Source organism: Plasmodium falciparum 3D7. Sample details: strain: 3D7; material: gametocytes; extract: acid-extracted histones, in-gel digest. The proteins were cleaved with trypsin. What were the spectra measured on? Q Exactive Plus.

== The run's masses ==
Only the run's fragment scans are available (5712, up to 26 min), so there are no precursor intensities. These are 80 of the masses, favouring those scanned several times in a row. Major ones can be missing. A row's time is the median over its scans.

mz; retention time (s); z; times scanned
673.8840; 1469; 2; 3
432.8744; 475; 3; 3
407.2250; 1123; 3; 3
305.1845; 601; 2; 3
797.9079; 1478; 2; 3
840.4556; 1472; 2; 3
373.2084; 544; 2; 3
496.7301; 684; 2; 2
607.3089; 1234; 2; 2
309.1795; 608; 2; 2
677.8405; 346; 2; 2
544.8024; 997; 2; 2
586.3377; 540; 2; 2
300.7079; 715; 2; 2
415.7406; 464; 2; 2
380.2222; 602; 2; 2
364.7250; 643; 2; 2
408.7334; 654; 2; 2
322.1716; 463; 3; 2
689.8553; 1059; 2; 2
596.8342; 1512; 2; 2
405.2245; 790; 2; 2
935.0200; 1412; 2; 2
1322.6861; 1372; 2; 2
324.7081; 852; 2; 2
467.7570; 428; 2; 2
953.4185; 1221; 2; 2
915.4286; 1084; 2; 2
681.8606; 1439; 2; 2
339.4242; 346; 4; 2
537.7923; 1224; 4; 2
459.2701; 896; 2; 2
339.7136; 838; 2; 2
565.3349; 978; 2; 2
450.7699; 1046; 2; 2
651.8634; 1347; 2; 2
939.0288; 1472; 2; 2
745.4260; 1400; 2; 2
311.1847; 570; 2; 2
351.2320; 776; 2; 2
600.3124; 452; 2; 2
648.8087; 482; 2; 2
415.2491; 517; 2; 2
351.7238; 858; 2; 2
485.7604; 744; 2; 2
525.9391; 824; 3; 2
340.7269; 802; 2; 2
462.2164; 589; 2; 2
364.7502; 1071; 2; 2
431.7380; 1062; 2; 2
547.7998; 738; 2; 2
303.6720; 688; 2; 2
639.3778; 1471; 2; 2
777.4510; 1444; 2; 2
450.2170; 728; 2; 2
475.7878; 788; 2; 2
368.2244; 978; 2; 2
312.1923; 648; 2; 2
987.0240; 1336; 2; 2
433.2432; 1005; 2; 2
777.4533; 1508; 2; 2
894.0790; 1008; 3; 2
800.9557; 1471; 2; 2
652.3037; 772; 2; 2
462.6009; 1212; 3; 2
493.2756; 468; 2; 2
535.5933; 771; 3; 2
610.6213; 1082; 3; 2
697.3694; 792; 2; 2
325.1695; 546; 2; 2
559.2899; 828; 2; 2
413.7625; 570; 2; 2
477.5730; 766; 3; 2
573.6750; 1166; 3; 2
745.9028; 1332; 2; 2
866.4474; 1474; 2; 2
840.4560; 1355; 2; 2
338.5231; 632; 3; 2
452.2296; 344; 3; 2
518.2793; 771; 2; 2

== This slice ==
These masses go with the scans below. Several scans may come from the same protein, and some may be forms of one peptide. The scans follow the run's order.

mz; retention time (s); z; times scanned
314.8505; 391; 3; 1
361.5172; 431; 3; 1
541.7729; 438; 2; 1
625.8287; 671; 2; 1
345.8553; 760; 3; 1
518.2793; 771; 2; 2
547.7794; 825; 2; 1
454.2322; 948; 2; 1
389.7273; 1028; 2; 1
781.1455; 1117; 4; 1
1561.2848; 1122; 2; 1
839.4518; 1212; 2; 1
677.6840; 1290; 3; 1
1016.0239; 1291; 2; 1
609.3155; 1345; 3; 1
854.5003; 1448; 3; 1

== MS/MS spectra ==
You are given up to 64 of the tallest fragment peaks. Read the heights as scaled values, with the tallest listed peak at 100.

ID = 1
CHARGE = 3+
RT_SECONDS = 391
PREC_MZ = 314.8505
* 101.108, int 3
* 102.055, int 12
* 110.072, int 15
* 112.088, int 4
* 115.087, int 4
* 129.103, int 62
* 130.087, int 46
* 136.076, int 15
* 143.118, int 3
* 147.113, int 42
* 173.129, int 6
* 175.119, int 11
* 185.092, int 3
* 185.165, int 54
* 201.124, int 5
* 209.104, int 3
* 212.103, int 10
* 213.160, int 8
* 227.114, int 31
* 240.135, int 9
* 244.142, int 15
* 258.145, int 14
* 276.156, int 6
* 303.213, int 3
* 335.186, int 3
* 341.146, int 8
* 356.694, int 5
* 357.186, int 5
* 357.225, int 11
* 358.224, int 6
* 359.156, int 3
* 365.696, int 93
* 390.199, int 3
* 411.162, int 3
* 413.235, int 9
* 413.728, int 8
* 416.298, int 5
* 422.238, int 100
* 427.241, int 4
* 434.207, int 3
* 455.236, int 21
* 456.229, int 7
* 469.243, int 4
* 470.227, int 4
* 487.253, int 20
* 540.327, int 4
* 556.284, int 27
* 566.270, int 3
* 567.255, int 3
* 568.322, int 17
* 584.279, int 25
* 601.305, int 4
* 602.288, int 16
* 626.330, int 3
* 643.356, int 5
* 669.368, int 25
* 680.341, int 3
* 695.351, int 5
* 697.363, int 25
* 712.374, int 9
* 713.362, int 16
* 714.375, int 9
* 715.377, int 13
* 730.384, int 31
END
Top candidate: VLSRPNEK
ID confidence: firm, 99%
From: Prohibitin (PF3D7_1014700, Q8IJP8)
Identified fragments: imm(K) at 101.108 | imm(E) at 102.055 | imm(R-NH3) at 112.088 | y1-H2O at 129.103 | y1-NH3 at 130.087 | y1 at 147.113 | int LS-CO at 173.129 | a2 at 185.165 | int LS at 201.124 | int PN at 212.103 | b2 at 213.160 | int SR at 244.142 | y2-H2O at 258.145 | y2 at 276.156 | int PNE at 341.146 | y6-H2O 2+ at 356.694 | y6-NH3 2+ at 357.186 | int LSR at 357.225 | y6 2+ at 365.696 | y3 at 390.199 | y7-H2O 2+ at 413.235 | y7-NH3 2+ at 413.728 | y7 2+ at 422.238 | int SRPN at 455.236 | y4-H2O at 469.243 | y4-NH3 at 470.227 | y4 at 487.253 | y5-NH3 at 626.330 | y5 at 643.356 | y6-H2O at 712.374 | y6-NH3 at 713.362 | y6 at 730.384

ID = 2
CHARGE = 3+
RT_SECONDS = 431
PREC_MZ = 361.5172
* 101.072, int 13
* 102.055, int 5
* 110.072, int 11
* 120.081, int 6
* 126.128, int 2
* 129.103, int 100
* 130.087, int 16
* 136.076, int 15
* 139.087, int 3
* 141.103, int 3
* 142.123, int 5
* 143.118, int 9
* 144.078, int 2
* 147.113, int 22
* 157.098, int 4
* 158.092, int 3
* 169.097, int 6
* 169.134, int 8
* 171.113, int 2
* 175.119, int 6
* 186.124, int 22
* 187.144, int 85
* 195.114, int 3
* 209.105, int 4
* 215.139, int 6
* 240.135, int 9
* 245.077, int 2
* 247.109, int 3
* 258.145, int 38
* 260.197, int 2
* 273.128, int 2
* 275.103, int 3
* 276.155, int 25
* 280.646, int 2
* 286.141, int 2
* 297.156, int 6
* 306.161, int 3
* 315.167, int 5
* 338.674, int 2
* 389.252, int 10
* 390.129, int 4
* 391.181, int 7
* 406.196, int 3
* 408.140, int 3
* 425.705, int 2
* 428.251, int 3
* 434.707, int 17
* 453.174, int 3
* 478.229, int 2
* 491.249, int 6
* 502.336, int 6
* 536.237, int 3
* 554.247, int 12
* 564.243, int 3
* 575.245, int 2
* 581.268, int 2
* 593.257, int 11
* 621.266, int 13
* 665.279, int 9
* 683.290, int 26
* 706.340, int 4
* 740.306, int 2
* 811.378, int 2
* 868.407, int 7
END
Top candidate: TLGKEYDEK
ID confidence: firm, 99%
From: Prohibitin (PF3D7_1014700, Q8IJP8)
Identified fragments: imm(E) at 102.055 | y1-H2O at 129.103 | y1-NH3 at 130.087 | imm(Y) at 136.076 | int LG-CO at 143.118 | y1 at 147.113 | int LG at 171.113 | int GK at 186.124 | a2 at 187.144 | b2 at 215.139 | int DE at 245.077 | y2-H2O at 258.145 | y2 at 276.155 | int GKE-H2O at 297.156 | int GKE at 315.167 | int EYD-H2O at 390.129 | y3 at 391.181 | y6 2+ at 406.196 | int EYD at 408.140 | y7-H2O 2+ at 425.705 | int LGKE at 428.251 | y7 2+ at 434.707 | int GKEY at 478.229 | y8 2+ at 491.249 | y4-H2O at 536.237 | y4 at 554.247 | y5-H2O at 665.279 | y5 at 683.290 | y6 at 811.378 | y7 at 868.407

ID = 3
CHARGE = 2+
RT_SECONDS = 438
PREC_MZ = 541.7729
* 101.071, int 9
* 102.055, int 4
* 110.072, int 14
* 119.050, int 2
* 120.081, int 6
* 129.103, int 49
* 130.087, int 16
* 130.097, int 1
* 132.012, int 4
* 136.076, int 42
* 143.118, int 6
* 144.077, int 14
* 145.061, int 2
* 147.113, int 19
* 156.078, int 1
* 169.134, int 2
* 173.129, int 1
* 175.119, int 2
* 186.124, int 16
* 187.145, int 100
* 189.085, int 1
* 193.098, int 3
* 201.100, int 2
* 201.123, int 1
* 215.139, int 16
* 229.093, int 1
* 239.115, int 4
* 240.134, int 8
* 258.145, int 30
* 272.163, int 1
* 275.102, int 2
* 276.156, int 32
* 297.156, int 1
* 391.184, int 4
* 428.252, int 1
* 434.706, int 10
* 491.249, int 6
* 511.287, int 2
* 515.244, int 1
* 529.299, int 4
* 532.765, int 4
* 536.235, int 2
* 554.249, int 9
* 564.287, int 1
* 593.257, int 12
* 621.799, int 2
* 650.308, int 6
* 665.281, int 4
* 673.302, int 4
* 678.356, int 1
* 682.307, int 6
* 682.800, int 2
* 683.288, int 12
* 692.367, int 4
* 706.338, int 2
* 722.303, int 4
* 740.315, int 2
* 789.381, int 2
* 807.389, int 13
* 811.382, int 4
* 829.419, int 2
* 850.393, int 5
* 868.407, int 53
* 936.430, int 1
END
The same neutral mass as scan 2, at another charge and at about the same time. Recurring here: scan 2's y2, y3, y4, y5, y6, y7, y7 2+ and y8 2+.
Top candidate: TLGKEYDEK
ID confidence: firm, 99%
From: Prohibitin (PF3D7_1014700, Q8IJP8)
Identified fragments: imm(E) at 102.055 | y1-H2O at 129.103 | y1-NH3 at 130.087 | imm(Y) at 136.076 | y1 at 147.113 | int GK at 186.124 | a2 at 187.145 | b2 at 215.139 | y2-H2O at 258.145 | b3 at 272.163 | y2 at 276.156 | y3 at 391.184 | int LGKE at 428.252 | y7 2+ at 434.706 | y8 2+ at 491.249 | b5-H2O at 511.287 | b5 at 529.299 | parent-H2O 2+ at 532.765 | y4-H2O at 536.235 | y4 at 554.249 | y5-H2O at 665.281 | y5 at 683.288 | b6 at 692.367 | b7-H2O at 789.381 | b7 at 807.389 | y6 at 811.382 | y7-H2O at 850.393 | y7 at 868.407 | b8 at 936.430

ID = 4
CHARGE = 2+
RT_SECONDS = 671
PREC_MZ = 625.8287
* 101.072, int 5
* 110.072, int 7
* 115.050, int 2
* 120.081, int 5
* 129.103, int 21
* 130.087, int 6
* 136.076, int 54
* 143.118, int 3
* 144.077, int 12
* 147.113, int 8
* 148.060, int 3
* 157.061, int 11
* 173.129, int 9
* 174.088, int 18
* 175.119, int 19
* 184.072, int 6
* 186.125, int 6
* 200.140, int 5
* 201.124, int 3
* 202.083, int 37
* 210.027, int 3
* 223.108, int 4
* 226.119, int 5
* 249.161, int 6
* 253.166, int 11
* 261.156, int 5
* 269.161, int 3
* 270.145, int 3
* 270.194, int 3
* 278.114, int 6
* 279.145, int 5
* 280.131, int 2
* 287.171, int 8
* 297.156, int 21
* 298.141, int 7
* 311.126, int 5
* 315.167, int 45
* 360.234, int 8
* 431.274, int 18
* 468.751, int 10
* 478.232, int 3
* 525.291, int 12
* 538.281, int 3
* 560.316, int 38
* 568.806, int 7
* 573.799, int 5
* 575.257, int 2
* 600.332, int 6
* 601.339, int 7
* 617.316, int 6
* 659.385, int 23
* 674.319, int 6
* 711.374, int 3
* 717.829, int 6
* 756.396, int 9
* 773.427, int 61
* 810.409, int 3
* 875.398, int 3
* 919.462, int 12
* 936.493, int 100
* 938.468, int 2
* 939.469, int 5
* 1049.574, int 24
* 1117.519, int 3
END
Top candidate: NSLYNVEAGKR
ID confidence: firm, 99%
From: Prohibitin (PF3D7_1014700, Q8IJP8)
Identified fragments: imm(Y) at 136.076 | int SL-CO at 173.129 | a2 at 174.088 | y1 at 175.119 | b2-H2O at 184.072 | int GK at 186.125 | int SL at 201.124 | b2 at 202.083 | int YN at 278.114 | a3 at 287.171 | b3-H2O at 297.156 | b3-NH3 at 298.141 | b3 at 315.167 | y3 at 360.234 | y4 at 431.274 | y8 2+ at 468.751 | b4 at 478.232 | y9 2+ at 525.291 | y5 at 560.316 | y10 2+ at 568.806 | parent-NH3 2+ at 617.316 | y6 at 659.385 | b6-NH3 at 674.319 | y7-NH3 at 756.396 | y7 at 773.427 | y8-NH3 at 919.462 | y8 at 936.493 | y9 at 1049.574

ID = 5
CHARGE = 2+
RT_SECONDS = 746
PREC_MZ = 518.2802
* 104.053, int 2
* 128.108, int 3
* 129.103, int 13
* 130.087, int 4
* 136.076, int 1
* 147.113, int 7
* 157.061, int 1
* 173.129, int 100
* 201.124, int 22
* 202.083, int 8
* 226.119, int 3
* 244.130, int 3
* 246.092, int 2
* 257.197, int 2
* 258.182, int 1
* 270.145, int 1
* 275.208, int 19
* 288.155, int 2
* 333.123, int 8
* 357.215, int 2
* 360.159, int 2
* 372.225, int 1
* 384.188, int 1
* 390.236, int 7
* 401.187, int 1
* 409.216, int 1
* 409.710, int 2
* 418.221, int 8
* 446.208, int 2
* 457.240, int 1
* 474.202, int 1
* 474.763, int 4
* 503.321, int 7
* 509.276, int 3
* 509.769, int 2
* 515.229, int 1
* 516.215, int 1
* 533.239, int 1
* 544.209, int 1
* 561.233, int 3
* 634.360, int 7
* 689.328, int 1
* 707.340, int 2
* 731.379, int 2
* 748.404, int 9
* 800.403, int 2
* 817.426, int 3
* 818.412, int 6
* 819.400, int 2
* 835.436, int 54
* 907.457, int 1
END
Top candidate: SLSNMLDKK
ID confidence: firm, 99%
From: Parasitophorous vacuole membrane protein S16 (Pfs16, Q6ZMA7)
Identified fragments: imm(M) at 104.053 | y1-H2O at 129.103 | y1-NH3 at 130.087 | y1 at 147.113 | a2 at 173.129 | b2 at 201.124 | int SN at 202.083 | int DK at 244.130 | int NM at 246.092 | y2-H2O at 257.197 | y2-NH3 at 258.182 | b3-H2O at 270.145 | y2 at 275.208 | b3 at 288.155 | int SNM at 333.123 | int LDK at 357.215 | int MLD at 360.159 | y3-H2O at 372.225 | b4-H2O at 384.188 | y3 at 390.236 | y7-H2O 2+ at 409.216 | y7-NH3 2+ at 409.710 | y7 2+ at 418.221 | int LSNM at 446.208 | int NMLD at 474.202 | y8 2+ at 474.763 | y4 at 503.321 | parent-H2O 2+ at 509.276 | parent-NH3 2+ at 509.769 | b5-H2O at 515.229 | b5-NH3 at 516.215 | b5 at 533.239 | y5 at 634.360 | y6-NH3 at 731.379 | y6 at 748.404 | y7-H2O at 817.426 | y7-NH3 at 818.412 | y7 at 835.436

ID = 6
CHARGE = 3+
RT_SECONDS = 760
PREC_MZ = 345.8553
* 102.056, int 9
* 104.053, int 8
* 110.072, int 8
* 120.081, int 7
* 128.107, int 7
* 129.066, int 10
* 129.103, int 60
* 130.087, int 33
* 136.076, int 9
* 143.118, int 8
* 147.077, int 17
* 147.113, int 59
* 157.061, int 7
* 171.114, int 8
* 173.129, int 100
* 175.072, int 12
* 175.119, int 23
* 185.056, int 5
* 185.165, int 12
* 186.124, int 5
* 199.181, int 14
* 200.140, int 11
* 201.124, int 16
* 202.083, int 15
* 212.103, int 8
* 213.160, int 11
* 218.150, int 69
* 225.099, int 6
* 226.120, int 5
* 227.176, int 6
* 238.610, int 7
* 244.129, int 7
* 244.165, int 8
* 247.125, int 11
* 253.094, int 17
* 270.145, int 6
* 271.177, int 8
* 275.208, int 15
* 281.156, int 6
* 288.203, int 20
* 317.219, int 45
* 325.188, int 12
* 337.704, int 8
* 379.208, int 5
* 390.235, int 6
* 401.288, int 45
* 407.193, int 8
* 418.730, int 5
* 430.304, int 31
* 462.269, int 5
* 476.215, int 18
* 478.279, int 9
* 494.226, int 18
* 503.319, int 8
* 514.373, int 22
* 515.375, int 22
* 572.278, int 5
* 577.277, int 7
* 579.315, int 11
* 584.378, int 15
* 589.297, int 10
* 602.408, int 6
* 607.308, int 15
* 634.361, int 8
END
Same neutral mass as scan 5, in a different charge state and at about the same time. Recurring here: that scan's b2, y1, y2, y3, y4 and y5.
Top candidate: SLSNMLDKK
ID confidence: firm, 99%
From: Parasitophorous vacuole membrane protein S16 (Pfs16, Q6ZMA7)
Identified fragments: imm(M) at 104.053 | y1-H2O at 129.103 | y1-NH3 at 130.087 | y1 at 147.113 | a2 at 173.129 | b2 at 201.124 | b3-H2O at 270.145 | y2 at 275.208 | y3 at 390.235 | y4 at 503.319 | y5 at 634.361

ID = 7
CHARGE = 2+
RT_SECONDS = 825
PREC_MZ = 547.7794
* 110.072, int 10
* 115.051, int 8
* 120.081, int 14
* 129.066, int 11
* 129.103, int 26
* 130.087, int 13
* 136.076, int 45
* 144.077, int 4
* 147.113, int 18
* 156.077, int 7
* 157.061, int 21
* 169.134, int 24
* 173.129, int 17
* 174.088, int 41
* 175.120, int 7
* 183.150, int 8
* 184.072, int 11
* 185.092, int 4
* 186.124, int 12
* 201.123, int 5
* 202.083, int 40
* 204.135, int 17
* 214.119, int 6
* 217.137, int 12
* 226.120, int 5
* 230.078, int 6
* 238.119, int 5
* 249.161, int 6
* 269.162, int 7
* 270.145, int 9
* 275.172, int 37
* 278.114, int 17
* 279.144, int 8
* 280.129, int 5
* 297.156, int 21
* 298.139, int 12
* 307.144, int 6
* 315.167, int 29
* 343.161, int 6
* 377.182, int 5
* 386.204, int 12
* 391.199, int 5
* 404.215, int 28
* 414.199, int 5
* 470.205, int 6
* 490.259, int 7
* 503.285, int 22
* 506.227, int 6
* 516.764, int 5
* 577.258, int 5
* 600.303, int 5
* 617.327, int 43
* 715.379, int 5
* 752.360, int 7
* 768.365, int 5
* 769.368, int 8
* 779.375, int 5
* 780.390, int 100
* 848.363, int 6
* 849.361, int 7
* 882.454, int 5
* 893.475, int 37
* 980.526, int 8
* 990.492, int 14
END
Against scan 4, this peptide measures about 156.10 Da lighter. The peaks in common include scan 4's b2 and b3. Shifted by that mass: that scan's y3 to 204.135 (y2 here), y4 to 275.172 (y3 here), y5 to 404.215 (y4 here), y6 to 503.285 (y5 here), y7 to 617.327 (y6 here).
Top candidate: NSLYNVEAGK
ID confidence: firm, 99%
From: Prohibitin (PF3D7_1014700, Q8IJP8)
Identified fragments: int AG at 129.066 | y1-H2O at 129.103 | y1-NH3 at 130.087 | imm(Y) at 136.076 | y1 at 147.113 | int SL-CO at 173.129 | a2 at 174.088 | b2-H2O at 184.072 | y2-H2O at 186.124 | int SL at 201.123 | b2 at 202.083 | y2 at 204.135 | int NV at 214.119 | y3 at 275.172 | int YN at 278.114 | b3-H2O at 297.156 | b3-NH3 at 298.139 | b3 at 315.167 | int NVE at 343.161 | int YNV at 377.182 | y4-H2O at 386.204 | int LYN at 391.199 | y4 at 404.215 | int NVEA at 414.199 | y5 at 503.285 | int YNVE at 506.227 | y6-NH3 at 600.303 | y6 at 617.327 | y7 at 780.390 | y8 at 893.475

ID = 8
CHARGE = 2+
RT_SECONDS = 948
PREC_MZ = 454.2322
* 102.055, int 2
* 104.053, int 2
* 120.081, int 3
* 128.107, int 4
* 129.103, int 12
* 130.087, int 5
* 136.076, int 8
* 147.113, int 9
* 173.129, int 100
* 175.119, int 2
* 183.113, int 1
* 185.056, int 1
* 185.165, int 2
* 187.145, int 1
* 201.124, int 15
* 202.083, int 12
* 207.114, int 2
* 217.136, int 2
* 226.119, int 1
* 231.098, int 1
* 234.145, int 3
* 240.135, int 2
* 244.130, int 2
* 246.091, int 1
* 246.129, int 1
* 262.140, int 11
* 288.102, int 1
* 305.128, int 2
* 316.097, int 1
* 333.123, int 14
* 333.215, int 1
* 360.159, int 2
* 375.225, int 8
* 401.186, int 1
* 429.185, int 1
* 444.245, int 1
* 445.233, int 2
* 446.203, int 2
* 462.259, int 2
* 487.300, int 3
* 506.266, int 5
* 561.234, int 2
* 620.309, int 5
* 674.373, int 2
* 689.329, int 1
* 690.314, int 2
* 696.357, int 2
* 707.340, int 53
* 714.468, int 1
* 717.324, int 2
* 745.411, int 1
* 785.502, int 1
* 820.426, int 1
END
Compared with scan 6, the neutral mass is about 128.09 Da lighter. The peaks in common include scan 6's b2 and y1. Shifted by that mass: scan 6's y3 to 262.140 (y2 here), y4 to 375.225 (y3 here), y5 to 506.266 (y4 here).
Top candidate: SLSNMLDK
ID confidence: firm, 99%
From: Parasitophorous vacuole membrane protein S16 (Pfs16, Q6ZMA7)
Identified fragments: imm(M) at 104.053 | y1-H2O at 129.103 | y1-NH3 at 130.087 | y1 at 147.113 | a2 at 173.129 | b2-H2O at 183.113 | b2 at 201.124 | int SN at 202.083 | y2-H2O at 244.130 | int NM at 246.091 | y2 at 262.140 | int SNM at 333.123 | int MLD at 360.159 | y3 at 375.225 | y4 at 506.266 | y5 at 620.309 | y6-H2O at 689.329 | y6-NH3 at 690.314 | y6 at 707.340 | y7 at 820.426

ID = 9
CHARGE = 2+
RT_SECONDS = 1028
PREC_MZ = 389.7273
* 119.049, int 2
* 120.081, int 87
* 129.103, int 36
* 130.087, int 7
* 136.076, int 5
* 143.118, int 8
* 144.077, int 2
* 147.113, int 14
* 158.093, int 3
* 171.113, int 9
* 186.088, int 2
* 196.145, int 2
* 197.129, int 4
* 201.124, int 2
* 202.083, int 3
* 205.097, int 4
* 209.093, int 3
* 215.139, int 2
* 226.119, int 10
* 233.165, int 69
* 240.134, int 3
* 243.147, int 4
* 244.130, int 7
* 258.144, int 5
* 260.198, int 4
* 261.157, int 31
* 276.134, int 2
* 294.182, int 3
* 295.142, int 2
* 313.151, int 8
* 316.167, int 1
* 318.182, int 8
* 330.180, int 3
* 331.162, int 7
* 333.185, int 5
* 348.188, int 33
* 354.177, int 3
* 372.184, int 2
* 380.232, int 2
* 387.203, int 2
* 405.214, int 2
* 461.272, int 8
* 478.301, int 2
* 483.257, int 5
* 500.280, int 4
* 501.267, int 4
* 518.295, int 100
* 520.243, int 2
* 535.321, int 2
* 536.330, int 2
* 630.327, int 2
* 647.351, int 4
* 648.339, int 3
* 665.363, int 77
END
Top candidate: IFGLSNK
ID confidence: firm, 99%
From: Prohibitin (PF3D7_1014700, Q8IJP8)
Identified fragments: imm(F) at 120.081 | y1-H2O at 129.103 | y1-NH3 at 130.087 | int GL-CO at 143.118 | y1 at 147.113 | int GL at 171.113 | int LS at 201.124 | int SN at 202.083 | int FG at 205.097 | a2 at 233.165 | int GLS-H2O at 240.134 | b2-H2O at 243.147 | y2-NH3 at 244.130 | int GLS at 258.144 | b2 at 261.157 | b3 at 318.182 | y3-H2O at 330.180 | y3-NH3 at 331.162 | y6 2+ at 333.185 | y3 at 348.188 | int FGLS at 405.214 | y4 at 461.272 | y5-NH3 at 501.267 | b5 at 518.295 | y6-H2O at 647.351 | y6-NH3 at 648.339 | y6 at 665.363

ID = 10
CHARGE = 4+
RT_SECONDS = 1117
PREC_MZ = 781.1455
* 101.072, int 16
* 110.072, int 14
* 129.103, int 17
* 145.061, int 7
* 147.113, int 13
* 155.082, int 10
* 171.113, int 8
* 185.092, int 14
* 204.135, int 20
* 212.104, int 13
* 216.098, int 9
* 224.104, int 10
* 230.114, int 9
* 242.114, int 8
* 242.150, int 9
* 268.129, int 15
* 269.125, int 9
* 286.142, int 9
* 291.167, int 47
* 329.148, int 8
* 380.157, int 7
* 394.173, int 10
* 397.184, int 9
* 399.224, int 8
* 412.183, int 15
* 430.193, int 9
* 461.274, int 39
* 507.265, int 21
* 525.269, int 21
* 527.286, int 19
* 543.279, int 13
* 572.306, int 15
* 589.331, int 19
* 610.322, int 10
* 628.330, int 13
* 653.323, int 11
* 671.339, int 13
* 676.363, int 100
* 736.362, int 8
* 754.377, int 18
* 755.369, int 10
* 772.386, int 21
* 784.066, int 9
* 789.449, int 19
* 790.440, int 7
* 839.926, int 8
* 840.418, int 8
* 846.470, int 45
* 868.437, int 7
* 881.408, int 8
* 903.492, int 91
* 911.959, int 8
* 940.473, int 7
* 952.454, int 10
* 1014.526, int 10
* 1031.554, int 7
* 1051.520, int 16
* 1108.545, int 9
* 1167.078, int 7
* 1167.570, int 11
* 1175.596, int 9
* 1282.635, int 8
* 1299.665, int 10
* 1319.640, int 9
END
Top candidate: GSPSTLQTPGSSSGASLHAVGPNQGGLSQGLSGK
ID confidence: firm, 99%
From: Parasitophorous vacuole membrane protein S16 (Pfs16, Q6ZMA7)
Identified fragments: imm(Q) at 101.072 | imm(H) at 110.072 | y1-H2O at 129.103 | b2 at 145.061 | y1 at 147.113 | int PG at 155.082 | int AV at 171.113 | int SP at 185.092 | y2 at 204.135 | int PN at 212.104 | int SQ at 216.098 | b3-H2O at 224.104 | int QT at 230.114 | b3 at 242.114 | int LQ at 242.150 | int PST-H2O at 268.129 | int GPN at 269.125 | int PST at 286.142 | y3 at 291.167 | b4 at 329.148 | int GPNQ at 397.184 | int PSTL at 399.224 | b5-H2O at 412.183 | b5 at 430.193 | y5 at 461.274 | b6-H2O at 525.269 | int PSTLQ at 527.286 | b6 at 543.279 | y6-NH3 at 572.306 | y6 at 589.331 | int PSTLQT at 628.330 | b7-H2O at 653.323 | b7 at 671.339 | y7 at 676.363 | b8-H2O at 754.377 | b8 at 772.386 | y26 3+ at 784.066 | y8 at 789.449 | y9 at 846.470 | y10 at 903.492 | b20 2+ at 911.959 | b21 2+ at 940.473 | y11-NH3 at 1014.526 | y11 at 1031.554 | y26 2+ at 1175.596 | y14-NH3 at 1282.635 | y14 at 1299.665

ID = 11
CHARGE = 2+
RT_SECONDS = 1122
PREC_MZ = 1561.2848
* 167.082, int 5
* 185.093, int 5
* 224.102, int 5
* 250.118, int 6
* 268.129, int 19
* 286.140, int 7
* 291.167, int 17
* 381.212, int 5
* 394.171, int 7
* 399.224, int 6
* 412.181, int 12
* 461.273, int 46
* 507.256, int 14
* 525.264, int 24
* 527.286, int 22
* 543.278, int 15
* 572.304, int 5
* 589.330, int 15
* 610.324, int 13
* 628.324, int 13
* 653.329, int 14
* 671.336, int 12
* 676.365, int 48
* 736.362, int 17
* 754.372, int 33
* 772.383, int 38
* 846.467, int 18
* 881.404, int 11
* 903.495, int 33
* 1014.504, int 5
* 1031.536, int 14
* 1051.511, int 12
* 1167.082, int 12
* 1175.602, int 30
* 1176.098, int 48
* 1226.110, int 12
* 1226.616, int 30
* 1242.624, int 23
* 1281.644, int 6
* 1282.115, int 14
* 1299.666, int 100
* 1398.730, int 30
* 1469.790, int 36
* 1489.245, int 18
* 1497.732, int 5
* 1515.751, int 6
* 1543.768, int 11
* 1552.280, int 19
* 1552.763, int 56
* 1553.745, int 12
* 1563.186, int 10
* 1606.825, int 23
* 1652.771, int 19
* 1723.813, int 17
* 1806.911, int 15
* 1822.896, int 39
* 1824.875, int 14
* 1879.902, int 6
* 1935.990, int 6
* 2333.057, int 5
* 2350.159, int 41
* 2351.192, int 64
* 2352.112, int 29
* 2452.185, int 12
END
Same neutral mass as scan 10, at another charge and at about the same time. Recurring here: that scan's y5, y6, y7, y9, y10, y11, y14 and y26 2+.
Top candidate: GSPSTLQTPGSSSGASLHAVGPNQGGLSQGLSGK
ID confidence: firm, 99%
From: Parasitophorous vacuole membrane protein S16 (Pfs16, Q6ZMA7)
Identified fragments: int SP-H2O at 167.082 | int SP at 185.093 | b3-H2O at 224.102 | int PST-H2O at 268.129 | int PST at 286.140 | y3 at 291.167 | int PSTL at 399.224 | b5-H2O at 412.181 | y5 at 461.273 | b6-H2O at 525.264 | int PSTLQ at 527.286 | b6 at 543.278 | y6-NH3 at 572.304 | y6 at 589.330 | b7-H2O at 653.329 | b7 at 671.336 | y7 at 676.365 | b8-H2O at 754.372 | b8 at 772.383 | y9 at 846.467 | y10 at 903.495 | y11-NH3 at 1014.504 | y11 at 1031.536 | b26 2+ at 1167.082 | y26 2+ at 1175.602 | y26 2+ isotope at 1176.098 | y27 2+ at 1226.110 | y27 2+ isotope at 1226.616 | y13 at 1242.624 | y14-H2O at 1281.644 | y14 at 1299.666 | y15 at 1398.730 | y16 at 1469.790 | y32 2+ at 1489.245 | b17-H2O at 1497.732 | b17 at 1515.751 | parent-H2O 2+ at 1552.280 | parent-NH3 2+ at 1552.763 | y17 at 1606.825 | b18 at 1652.771 | b19 at 1723.813 | y19 at 1806.911 | b20 at 1822.896 | b21 at 1879.902 | y26 at 2350.159

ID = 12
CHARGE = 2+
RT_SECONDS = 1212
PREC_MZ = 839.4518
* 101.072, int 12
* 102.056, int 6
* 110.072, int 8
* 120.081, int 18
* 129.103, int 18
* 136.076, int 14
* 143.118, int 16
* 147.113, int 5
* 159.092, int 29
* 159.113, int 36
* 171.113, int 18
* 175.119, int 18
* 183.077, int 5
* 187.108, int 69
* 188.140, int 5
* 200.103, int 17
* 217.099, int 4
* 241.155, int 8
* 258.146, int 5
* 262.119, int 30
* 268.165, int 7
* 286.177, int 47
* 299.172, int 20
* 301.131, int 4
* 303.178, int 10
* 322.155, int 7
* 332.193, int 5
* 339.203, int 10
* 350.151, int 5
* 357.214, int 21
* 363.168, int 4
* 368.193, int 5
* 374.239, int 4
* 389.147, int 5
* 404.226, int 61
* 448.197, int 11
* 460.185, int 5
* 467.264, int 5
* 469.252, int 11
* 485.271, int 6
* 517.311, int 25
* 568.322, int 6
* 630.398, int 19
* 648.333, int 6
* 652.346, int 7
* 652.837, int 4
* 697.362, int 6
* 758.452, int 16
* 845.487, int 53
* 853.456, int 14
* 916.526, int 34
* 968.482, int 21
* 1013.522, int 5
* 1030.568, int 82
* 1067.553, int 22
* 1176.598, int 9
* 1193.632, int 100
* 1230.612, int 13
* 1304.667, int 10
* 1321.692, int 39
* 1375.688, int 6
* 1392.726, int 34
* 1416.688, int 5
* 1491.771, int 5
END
Top candidate: SVVAQYNASQLITQR
ID confidence: firm, 99%
From: Prohibitin (PF3D7_1014700, Q8IJP8)
Identified fragments: imm(Q) at 101.072 | imm(Y) at 136.076 | int VA-CO at 143.118 | a2 at 159.113 | int VA at 171.113 | y1 at 175.119 | b2 at 187.108 | int AQ at 200.103 | b3-H2O at 268.165 | b3 at 286.177 | int VAQ at 299.172 | y2 at 303.178 | b4-H2O at 339.203 | b4 at 357.214 | int AQY at 363.168 | y3 at 404.226 | b5-H2O at 467.264 | b5 at 485.271 | y4 at 517.311 | y5 at 630.398 | b6 at 648.333 | y11-H2O 2+ at 652.346 | y11-NH3 2+ at 652.837 | y6 at 758.452 | y7 at 845.487 | y8 at 916.526 | y9 at 1030.568 | y10-NH3 at 1176.598 | y10 at 1193.632 | y11-NH3 at 1304.667 | y11 at 1321.692 | y12-NH3 at 1375.688 | y12 at 1392.726

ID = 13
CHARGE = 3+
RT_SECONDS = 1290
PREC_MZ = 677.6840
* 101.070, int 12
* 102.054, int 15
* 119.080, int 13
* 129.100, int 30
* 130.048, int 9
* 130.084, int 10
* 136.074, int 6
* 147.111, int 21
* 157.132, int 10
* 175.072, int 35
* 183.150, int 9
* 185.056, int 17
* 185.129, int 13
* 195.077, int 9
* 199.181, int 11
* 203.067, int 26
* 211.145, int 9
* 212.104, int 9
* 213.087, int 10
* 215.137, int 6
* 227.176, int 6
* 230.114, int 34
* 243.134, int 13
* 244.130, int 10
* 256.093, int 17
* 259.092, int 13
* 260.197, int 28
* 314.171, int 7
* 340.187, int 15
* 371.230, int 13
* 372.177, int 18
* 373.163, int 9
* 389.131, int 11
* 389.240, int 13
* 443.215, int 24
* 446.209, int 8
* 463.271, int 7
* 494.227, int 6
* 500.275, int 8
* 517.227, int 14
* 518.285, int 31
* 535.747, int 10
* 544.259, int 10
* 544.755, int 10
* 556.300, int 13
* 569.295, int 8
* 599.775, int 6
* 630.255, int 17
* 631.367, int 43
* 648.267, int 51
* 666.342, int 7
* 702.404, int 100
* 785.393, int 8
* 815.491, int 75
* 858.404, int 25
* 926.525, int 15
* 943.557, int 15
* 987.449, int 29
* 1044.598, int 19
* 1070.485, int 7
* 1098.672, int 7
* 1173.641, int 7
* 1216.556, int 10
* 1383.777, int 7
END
Top candidate: DSADKMPLETQLAIEEIK
ID confidence: tentative, 60%
Other possibilities: DSADKMPLETQLALEEIK (speculative, 35%)
Leucine and isoleucine cannot be told apart here.
From: Parasitophorous vacuole membrane protein S16 (Pfs16, Q6ZMA7)
Identified fragments, assuming the first: imm(Q) at 101.070 | imm(E) at 102.054 | y1-NH3 at 130.084 | y1 at 147.111 | a2 at 175.072 | int PL-CO at 183.150 | b2-H2O at 185.056 | int LA at 185.129 | b2 at 203.067 | int PL at 211.145 | int TQ-H2O at 212.104 | int TQ at 230.114 | int LE at 243.134 | int DK at 244.130 | b3-H2O at 256.093 | int EE at 259.092 | y2 at 260.197 | int AIE at 314.171 | int PLE at 340.187 | y3-H2O at 371.230 | int IEE at 372.177 | b7 2+ at 373.163 | b4 at 389.131 | y3 at 389.240 | int AIEE at 443.215 | int ADKM at 446.209 | y8-H2O 2+ at 463.271 | b9 2+ at 494.227 | y4-H2O at 500.275 | b5 at 517.227 | y4 at 518.285 | b10-H2O 2+ at 535.747 | b10 2+ at 544.755 | int PLETQ at 569.295 | b11-H2O 2+ at 599.775 | b6-H2O at 630.255 | y5 at 631.367 | b6 at 648.267 | y6 at 702.404 | y7 at 815.491 | b8 at 858.404 | y8-NH3 at 926.525 | y8 at 943.557 | b9 at 987.449 | y9 at 1044.598 | b10-H2O at 1070.485 | y10 at 1173.641 | b11 at 1216.556 | y12 at 1383.777

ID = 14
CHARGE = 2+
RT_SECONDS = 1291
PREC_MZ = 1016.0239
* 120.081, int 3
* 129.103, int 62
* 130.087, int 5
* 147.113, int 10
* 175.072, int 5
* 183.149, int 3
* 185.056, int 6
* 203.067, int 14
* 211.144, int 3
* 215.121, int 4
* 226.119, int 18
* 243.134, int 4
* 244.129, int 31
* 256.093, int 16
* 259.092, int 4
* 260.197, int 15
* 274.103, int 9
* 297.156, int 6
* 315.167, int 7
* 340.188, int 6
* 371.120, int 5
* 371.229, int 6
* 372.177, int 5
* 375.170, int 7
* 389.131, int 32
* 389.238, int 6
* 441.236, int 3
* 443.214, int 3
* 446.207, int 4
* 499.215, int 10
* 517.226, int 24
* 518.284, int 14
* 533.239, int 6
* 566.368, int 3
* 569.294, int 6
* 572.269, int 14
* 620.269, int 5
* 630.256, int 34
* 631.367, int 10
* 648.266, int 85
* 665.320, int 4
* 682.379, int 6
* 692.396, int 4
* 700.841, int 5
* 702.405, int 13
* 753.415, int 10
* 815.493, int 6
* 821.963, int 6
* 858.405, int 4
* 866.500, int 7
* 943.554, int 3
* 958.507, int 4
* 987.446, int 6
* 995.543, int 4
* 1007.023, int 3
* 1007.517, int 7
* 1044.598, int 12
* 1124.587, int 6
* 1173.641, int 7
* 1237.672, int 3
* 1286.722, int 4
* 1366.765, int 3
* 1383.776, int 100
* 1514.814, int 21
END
Top candidate: DSADKMPLETQLAIEEIK
ID confidence: tentative, 60%
Other possibilities: DSADKMPLETQLALEEIK (speculative, 35%)
Leucine and isoleucine cannot be told apart here.
From: Parasitophorous vacuole membrane protein S16 (Pfs16, Q6ZMA7)
Identified fragments, assuming the first: y1-H2O at 129.103 | y1-NH3 at 130.087 | y1 at 147.113 | a2 at 175.072 | int PL-CO at 183.149 | b2-H2O at 185.056 | b2 at 203.067 | int PL at 211.144 | int LE at 243.134 | int DK at 244.129 | b3-H2O at 256.093 | int EE at 259.092 | y2 at 260.197 | b3 at 274.103 | int ADK at 315.167 | int PLE at 340.188 | b4-H2O at 371.120 | y3-H2O at 371.229 | int IEE at 372.177 | int DKM at 375.170 | b4 at 389.131 | y3 at 389.238 | int PLET at 441.236 | int AIEE at 443.214 | int ADKM at 446.207 | b5-H2O at 499.215 | b5 at 517.226 | y4 at 518.284 | int PLETQ at 569.294 | a6 at 620.269 | b6-H2O at 630.256 | y5 at 631.367 | b6 at 648.266 | b12 2+ at 665.320 | int PLETQL at 682.379 | y12 2+ at 692.396 | b13 2+ at 700.841 | y6 at 702.405 | y7 at 815.493 | y14 2+ at 821.963 | b8 at 858.405 | y8 at 943.554 | y17 2+ at 958.507 | b9 at 987.446 | parent-H2O 2+ at 1007.023 | parent-NH3 2+ at 1007.517 | y9 at 1044.598 | y10 at 1173.641 | y11 at 1286.722 | y12 at 1383.776 | y13 at 1514.814

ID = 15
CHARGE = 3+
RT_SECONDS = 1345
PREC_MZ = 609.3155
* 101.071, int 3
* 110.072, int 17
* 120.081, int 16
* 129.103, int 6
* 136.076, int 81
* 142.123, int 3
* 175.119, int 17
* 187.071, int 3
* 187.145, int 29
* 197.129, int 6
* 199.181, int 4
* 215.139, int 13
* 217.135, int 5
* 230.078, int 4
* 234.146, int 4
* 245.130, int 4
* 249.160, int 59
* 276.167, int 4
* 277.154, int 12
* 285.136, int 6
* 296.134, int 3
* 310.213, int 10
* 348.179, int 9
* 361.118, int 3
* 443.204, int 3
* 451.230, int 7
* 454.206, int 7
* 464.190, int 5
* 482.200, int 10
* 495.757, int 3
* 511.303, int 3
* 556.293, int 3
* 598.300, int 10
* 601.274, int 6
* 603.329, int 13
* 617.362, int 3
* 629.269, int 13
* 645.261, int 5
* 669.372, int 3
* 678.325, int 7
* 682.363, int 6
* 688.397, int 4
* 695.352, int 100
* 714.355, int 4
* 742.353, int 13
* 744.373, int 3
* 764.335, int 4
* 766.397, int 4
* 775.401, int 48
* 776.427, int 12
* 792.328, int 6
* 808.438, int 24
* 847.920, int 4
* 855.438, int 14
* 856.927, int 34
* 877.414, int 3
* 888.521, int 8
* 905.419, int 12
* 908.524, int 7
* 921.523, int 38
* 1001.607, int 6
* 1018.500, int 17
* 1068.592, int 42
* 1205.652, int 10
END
Top candidate: IYGEGTHFLIPFFER
ID confidence: firm, 99%
From: Prohibitin (PF3D7_1014700, Q8IJP8)
Identified fragments: imm(H) at 110.072 | imm(F) at 120.081 | imm(Y) at 136.076 | y1 at 175.119 | int GE at 187.071 | int PF-CO at 217.135 | int PF at 245.130 | a2 at 249.160 | b2 at 277.154 | int HF at 285.136 | int GTH at 296.134 | y5 2+ at 348.179 | int GTHF at 443.204 | y3 at 451.230 | int HFLI at 511.303 | y4 at 598.300 | y9 2+ at 603.329 | y5-NH3 at 678.325 | y11 2+ at 682.363 | y5 at 695.352 | y13-H2O 2+ at 766.397 | y13 2+ at 775.401 | y6 at 808.438 | y14-H2O 2+ at 847.920 | y14 2+ at 856.927 | b8 at 905.419 | y7 at 921.523 | b9 at 1018.500 | y8 at 1068.592 | y9 at 1205.652

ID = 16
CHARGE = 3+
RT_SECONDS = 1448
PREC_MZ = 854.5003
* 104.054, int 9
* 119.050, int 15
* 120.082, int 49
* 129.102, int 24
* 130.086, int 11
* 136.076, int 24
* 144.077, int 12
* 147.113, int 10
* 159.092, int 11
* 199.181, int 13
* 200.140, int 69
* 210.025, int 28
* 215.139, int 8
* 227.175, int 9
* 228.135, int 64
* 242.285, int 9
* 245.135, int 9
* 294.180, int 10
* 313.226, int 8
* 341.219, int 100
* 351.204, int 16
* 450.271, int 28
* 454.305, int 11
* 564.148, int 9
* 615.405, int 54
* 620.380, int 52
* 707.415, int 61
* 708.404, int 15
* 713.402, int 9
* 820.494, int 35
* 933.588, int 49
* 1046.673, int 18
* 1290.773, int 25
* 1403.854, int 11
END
Top candidate: NLIISTAVTNMIMLIILSGIVGFK
ID confidence: firm, 99%
From: Parasitophorous vacuole membrane protein S16 (Pfs16, Q6ZMA7)
Identified fragments: imm(M) at 104.054 | imm(F) at 120.082 | y1-H2O at 129.102 | y1-NH3 at 130.086 | y1 at 147.113 | int LI-CO at 199.181 | a2 at 200.140 | int LI at 227.175 | b2 at 228.135 | int MI at 245.135 | y2 at 294.180 | a3 at 313.226 | b3 at 341.219 | y3 at 351.204 | y4 at 450.271 | b4 at 454.305 | y6 at 620.380 | y7 at 707.415 | y8 at 820.494 | y9 at 933.588 | y10 at 1046.673 | y12 at 1290.773 | y13 at 1403.854

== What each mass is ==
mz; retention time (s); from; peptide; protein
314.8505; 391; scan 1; VLSRPNEK; Prohibitin (Q8IJP8)
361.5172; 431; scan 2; TLGKEYDEK; Prohibitin (Q8IJP8)
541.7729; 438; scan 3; TLGKEYDEK; Prohibitin (Q8IJP8)
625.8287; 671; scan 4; NSLYNVEAGKR; Prohibitin (Q8IJP8)
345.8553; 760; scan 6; SLSNMLDKK; Pfs16
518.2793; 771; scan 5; SLSNMLDKK; Pfs16
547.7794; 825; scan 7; NSLYNVEAGK; Prohibitin (Q8IJP8)
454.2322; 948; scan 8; SLSNMLDK; Pfs16
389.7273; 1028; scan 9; IFGLSNK; Prohibitin (Q8IJP8)
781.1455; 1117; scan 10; GSPSTLQTPGSSSGASLHAVGPNQGGLSQGLSGK; Pfs16
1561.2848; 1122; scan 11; GSPSTLQTPGSSSGASLHAVGPNQGGLSQGLSGK; Pfs16
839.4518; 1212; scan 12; SVVAQYNASQLITQR; Prohibitin (Q8IJP8)
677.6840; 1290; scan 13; DSADKMPLETQLAIEEIK (I or L uncertain); Pfs16
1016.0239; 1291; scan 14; DSADKMPLETQLAIEEIK (I or L uncertain); Pfs16
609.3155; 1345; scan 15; IYGEGTHFLIPFFER; Prohibitin (Q8IJP8)
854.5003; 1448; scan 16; NLIISTAVTNMIMLIILSGIVGFK; Pfs16

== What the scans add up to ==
- Scans 1, 2, 3, 4, 7, 9, 12 and 15: 7 peptides of Prohibitin (PF3D7_1014700, Q8IJP8). These scans cover residues 59-69, 76-97, 128-135, 143-151 and 163-177 of its 304 residues.
- Scans 5, 6, 8, 10, 11, 13, 14 and 16: 5 peptides of Parasitophorous vacuole membrane protein S16 (Pfs16, Q6ZMA7). These scans cover residues 38-98 and 104-127 of its 157 residues.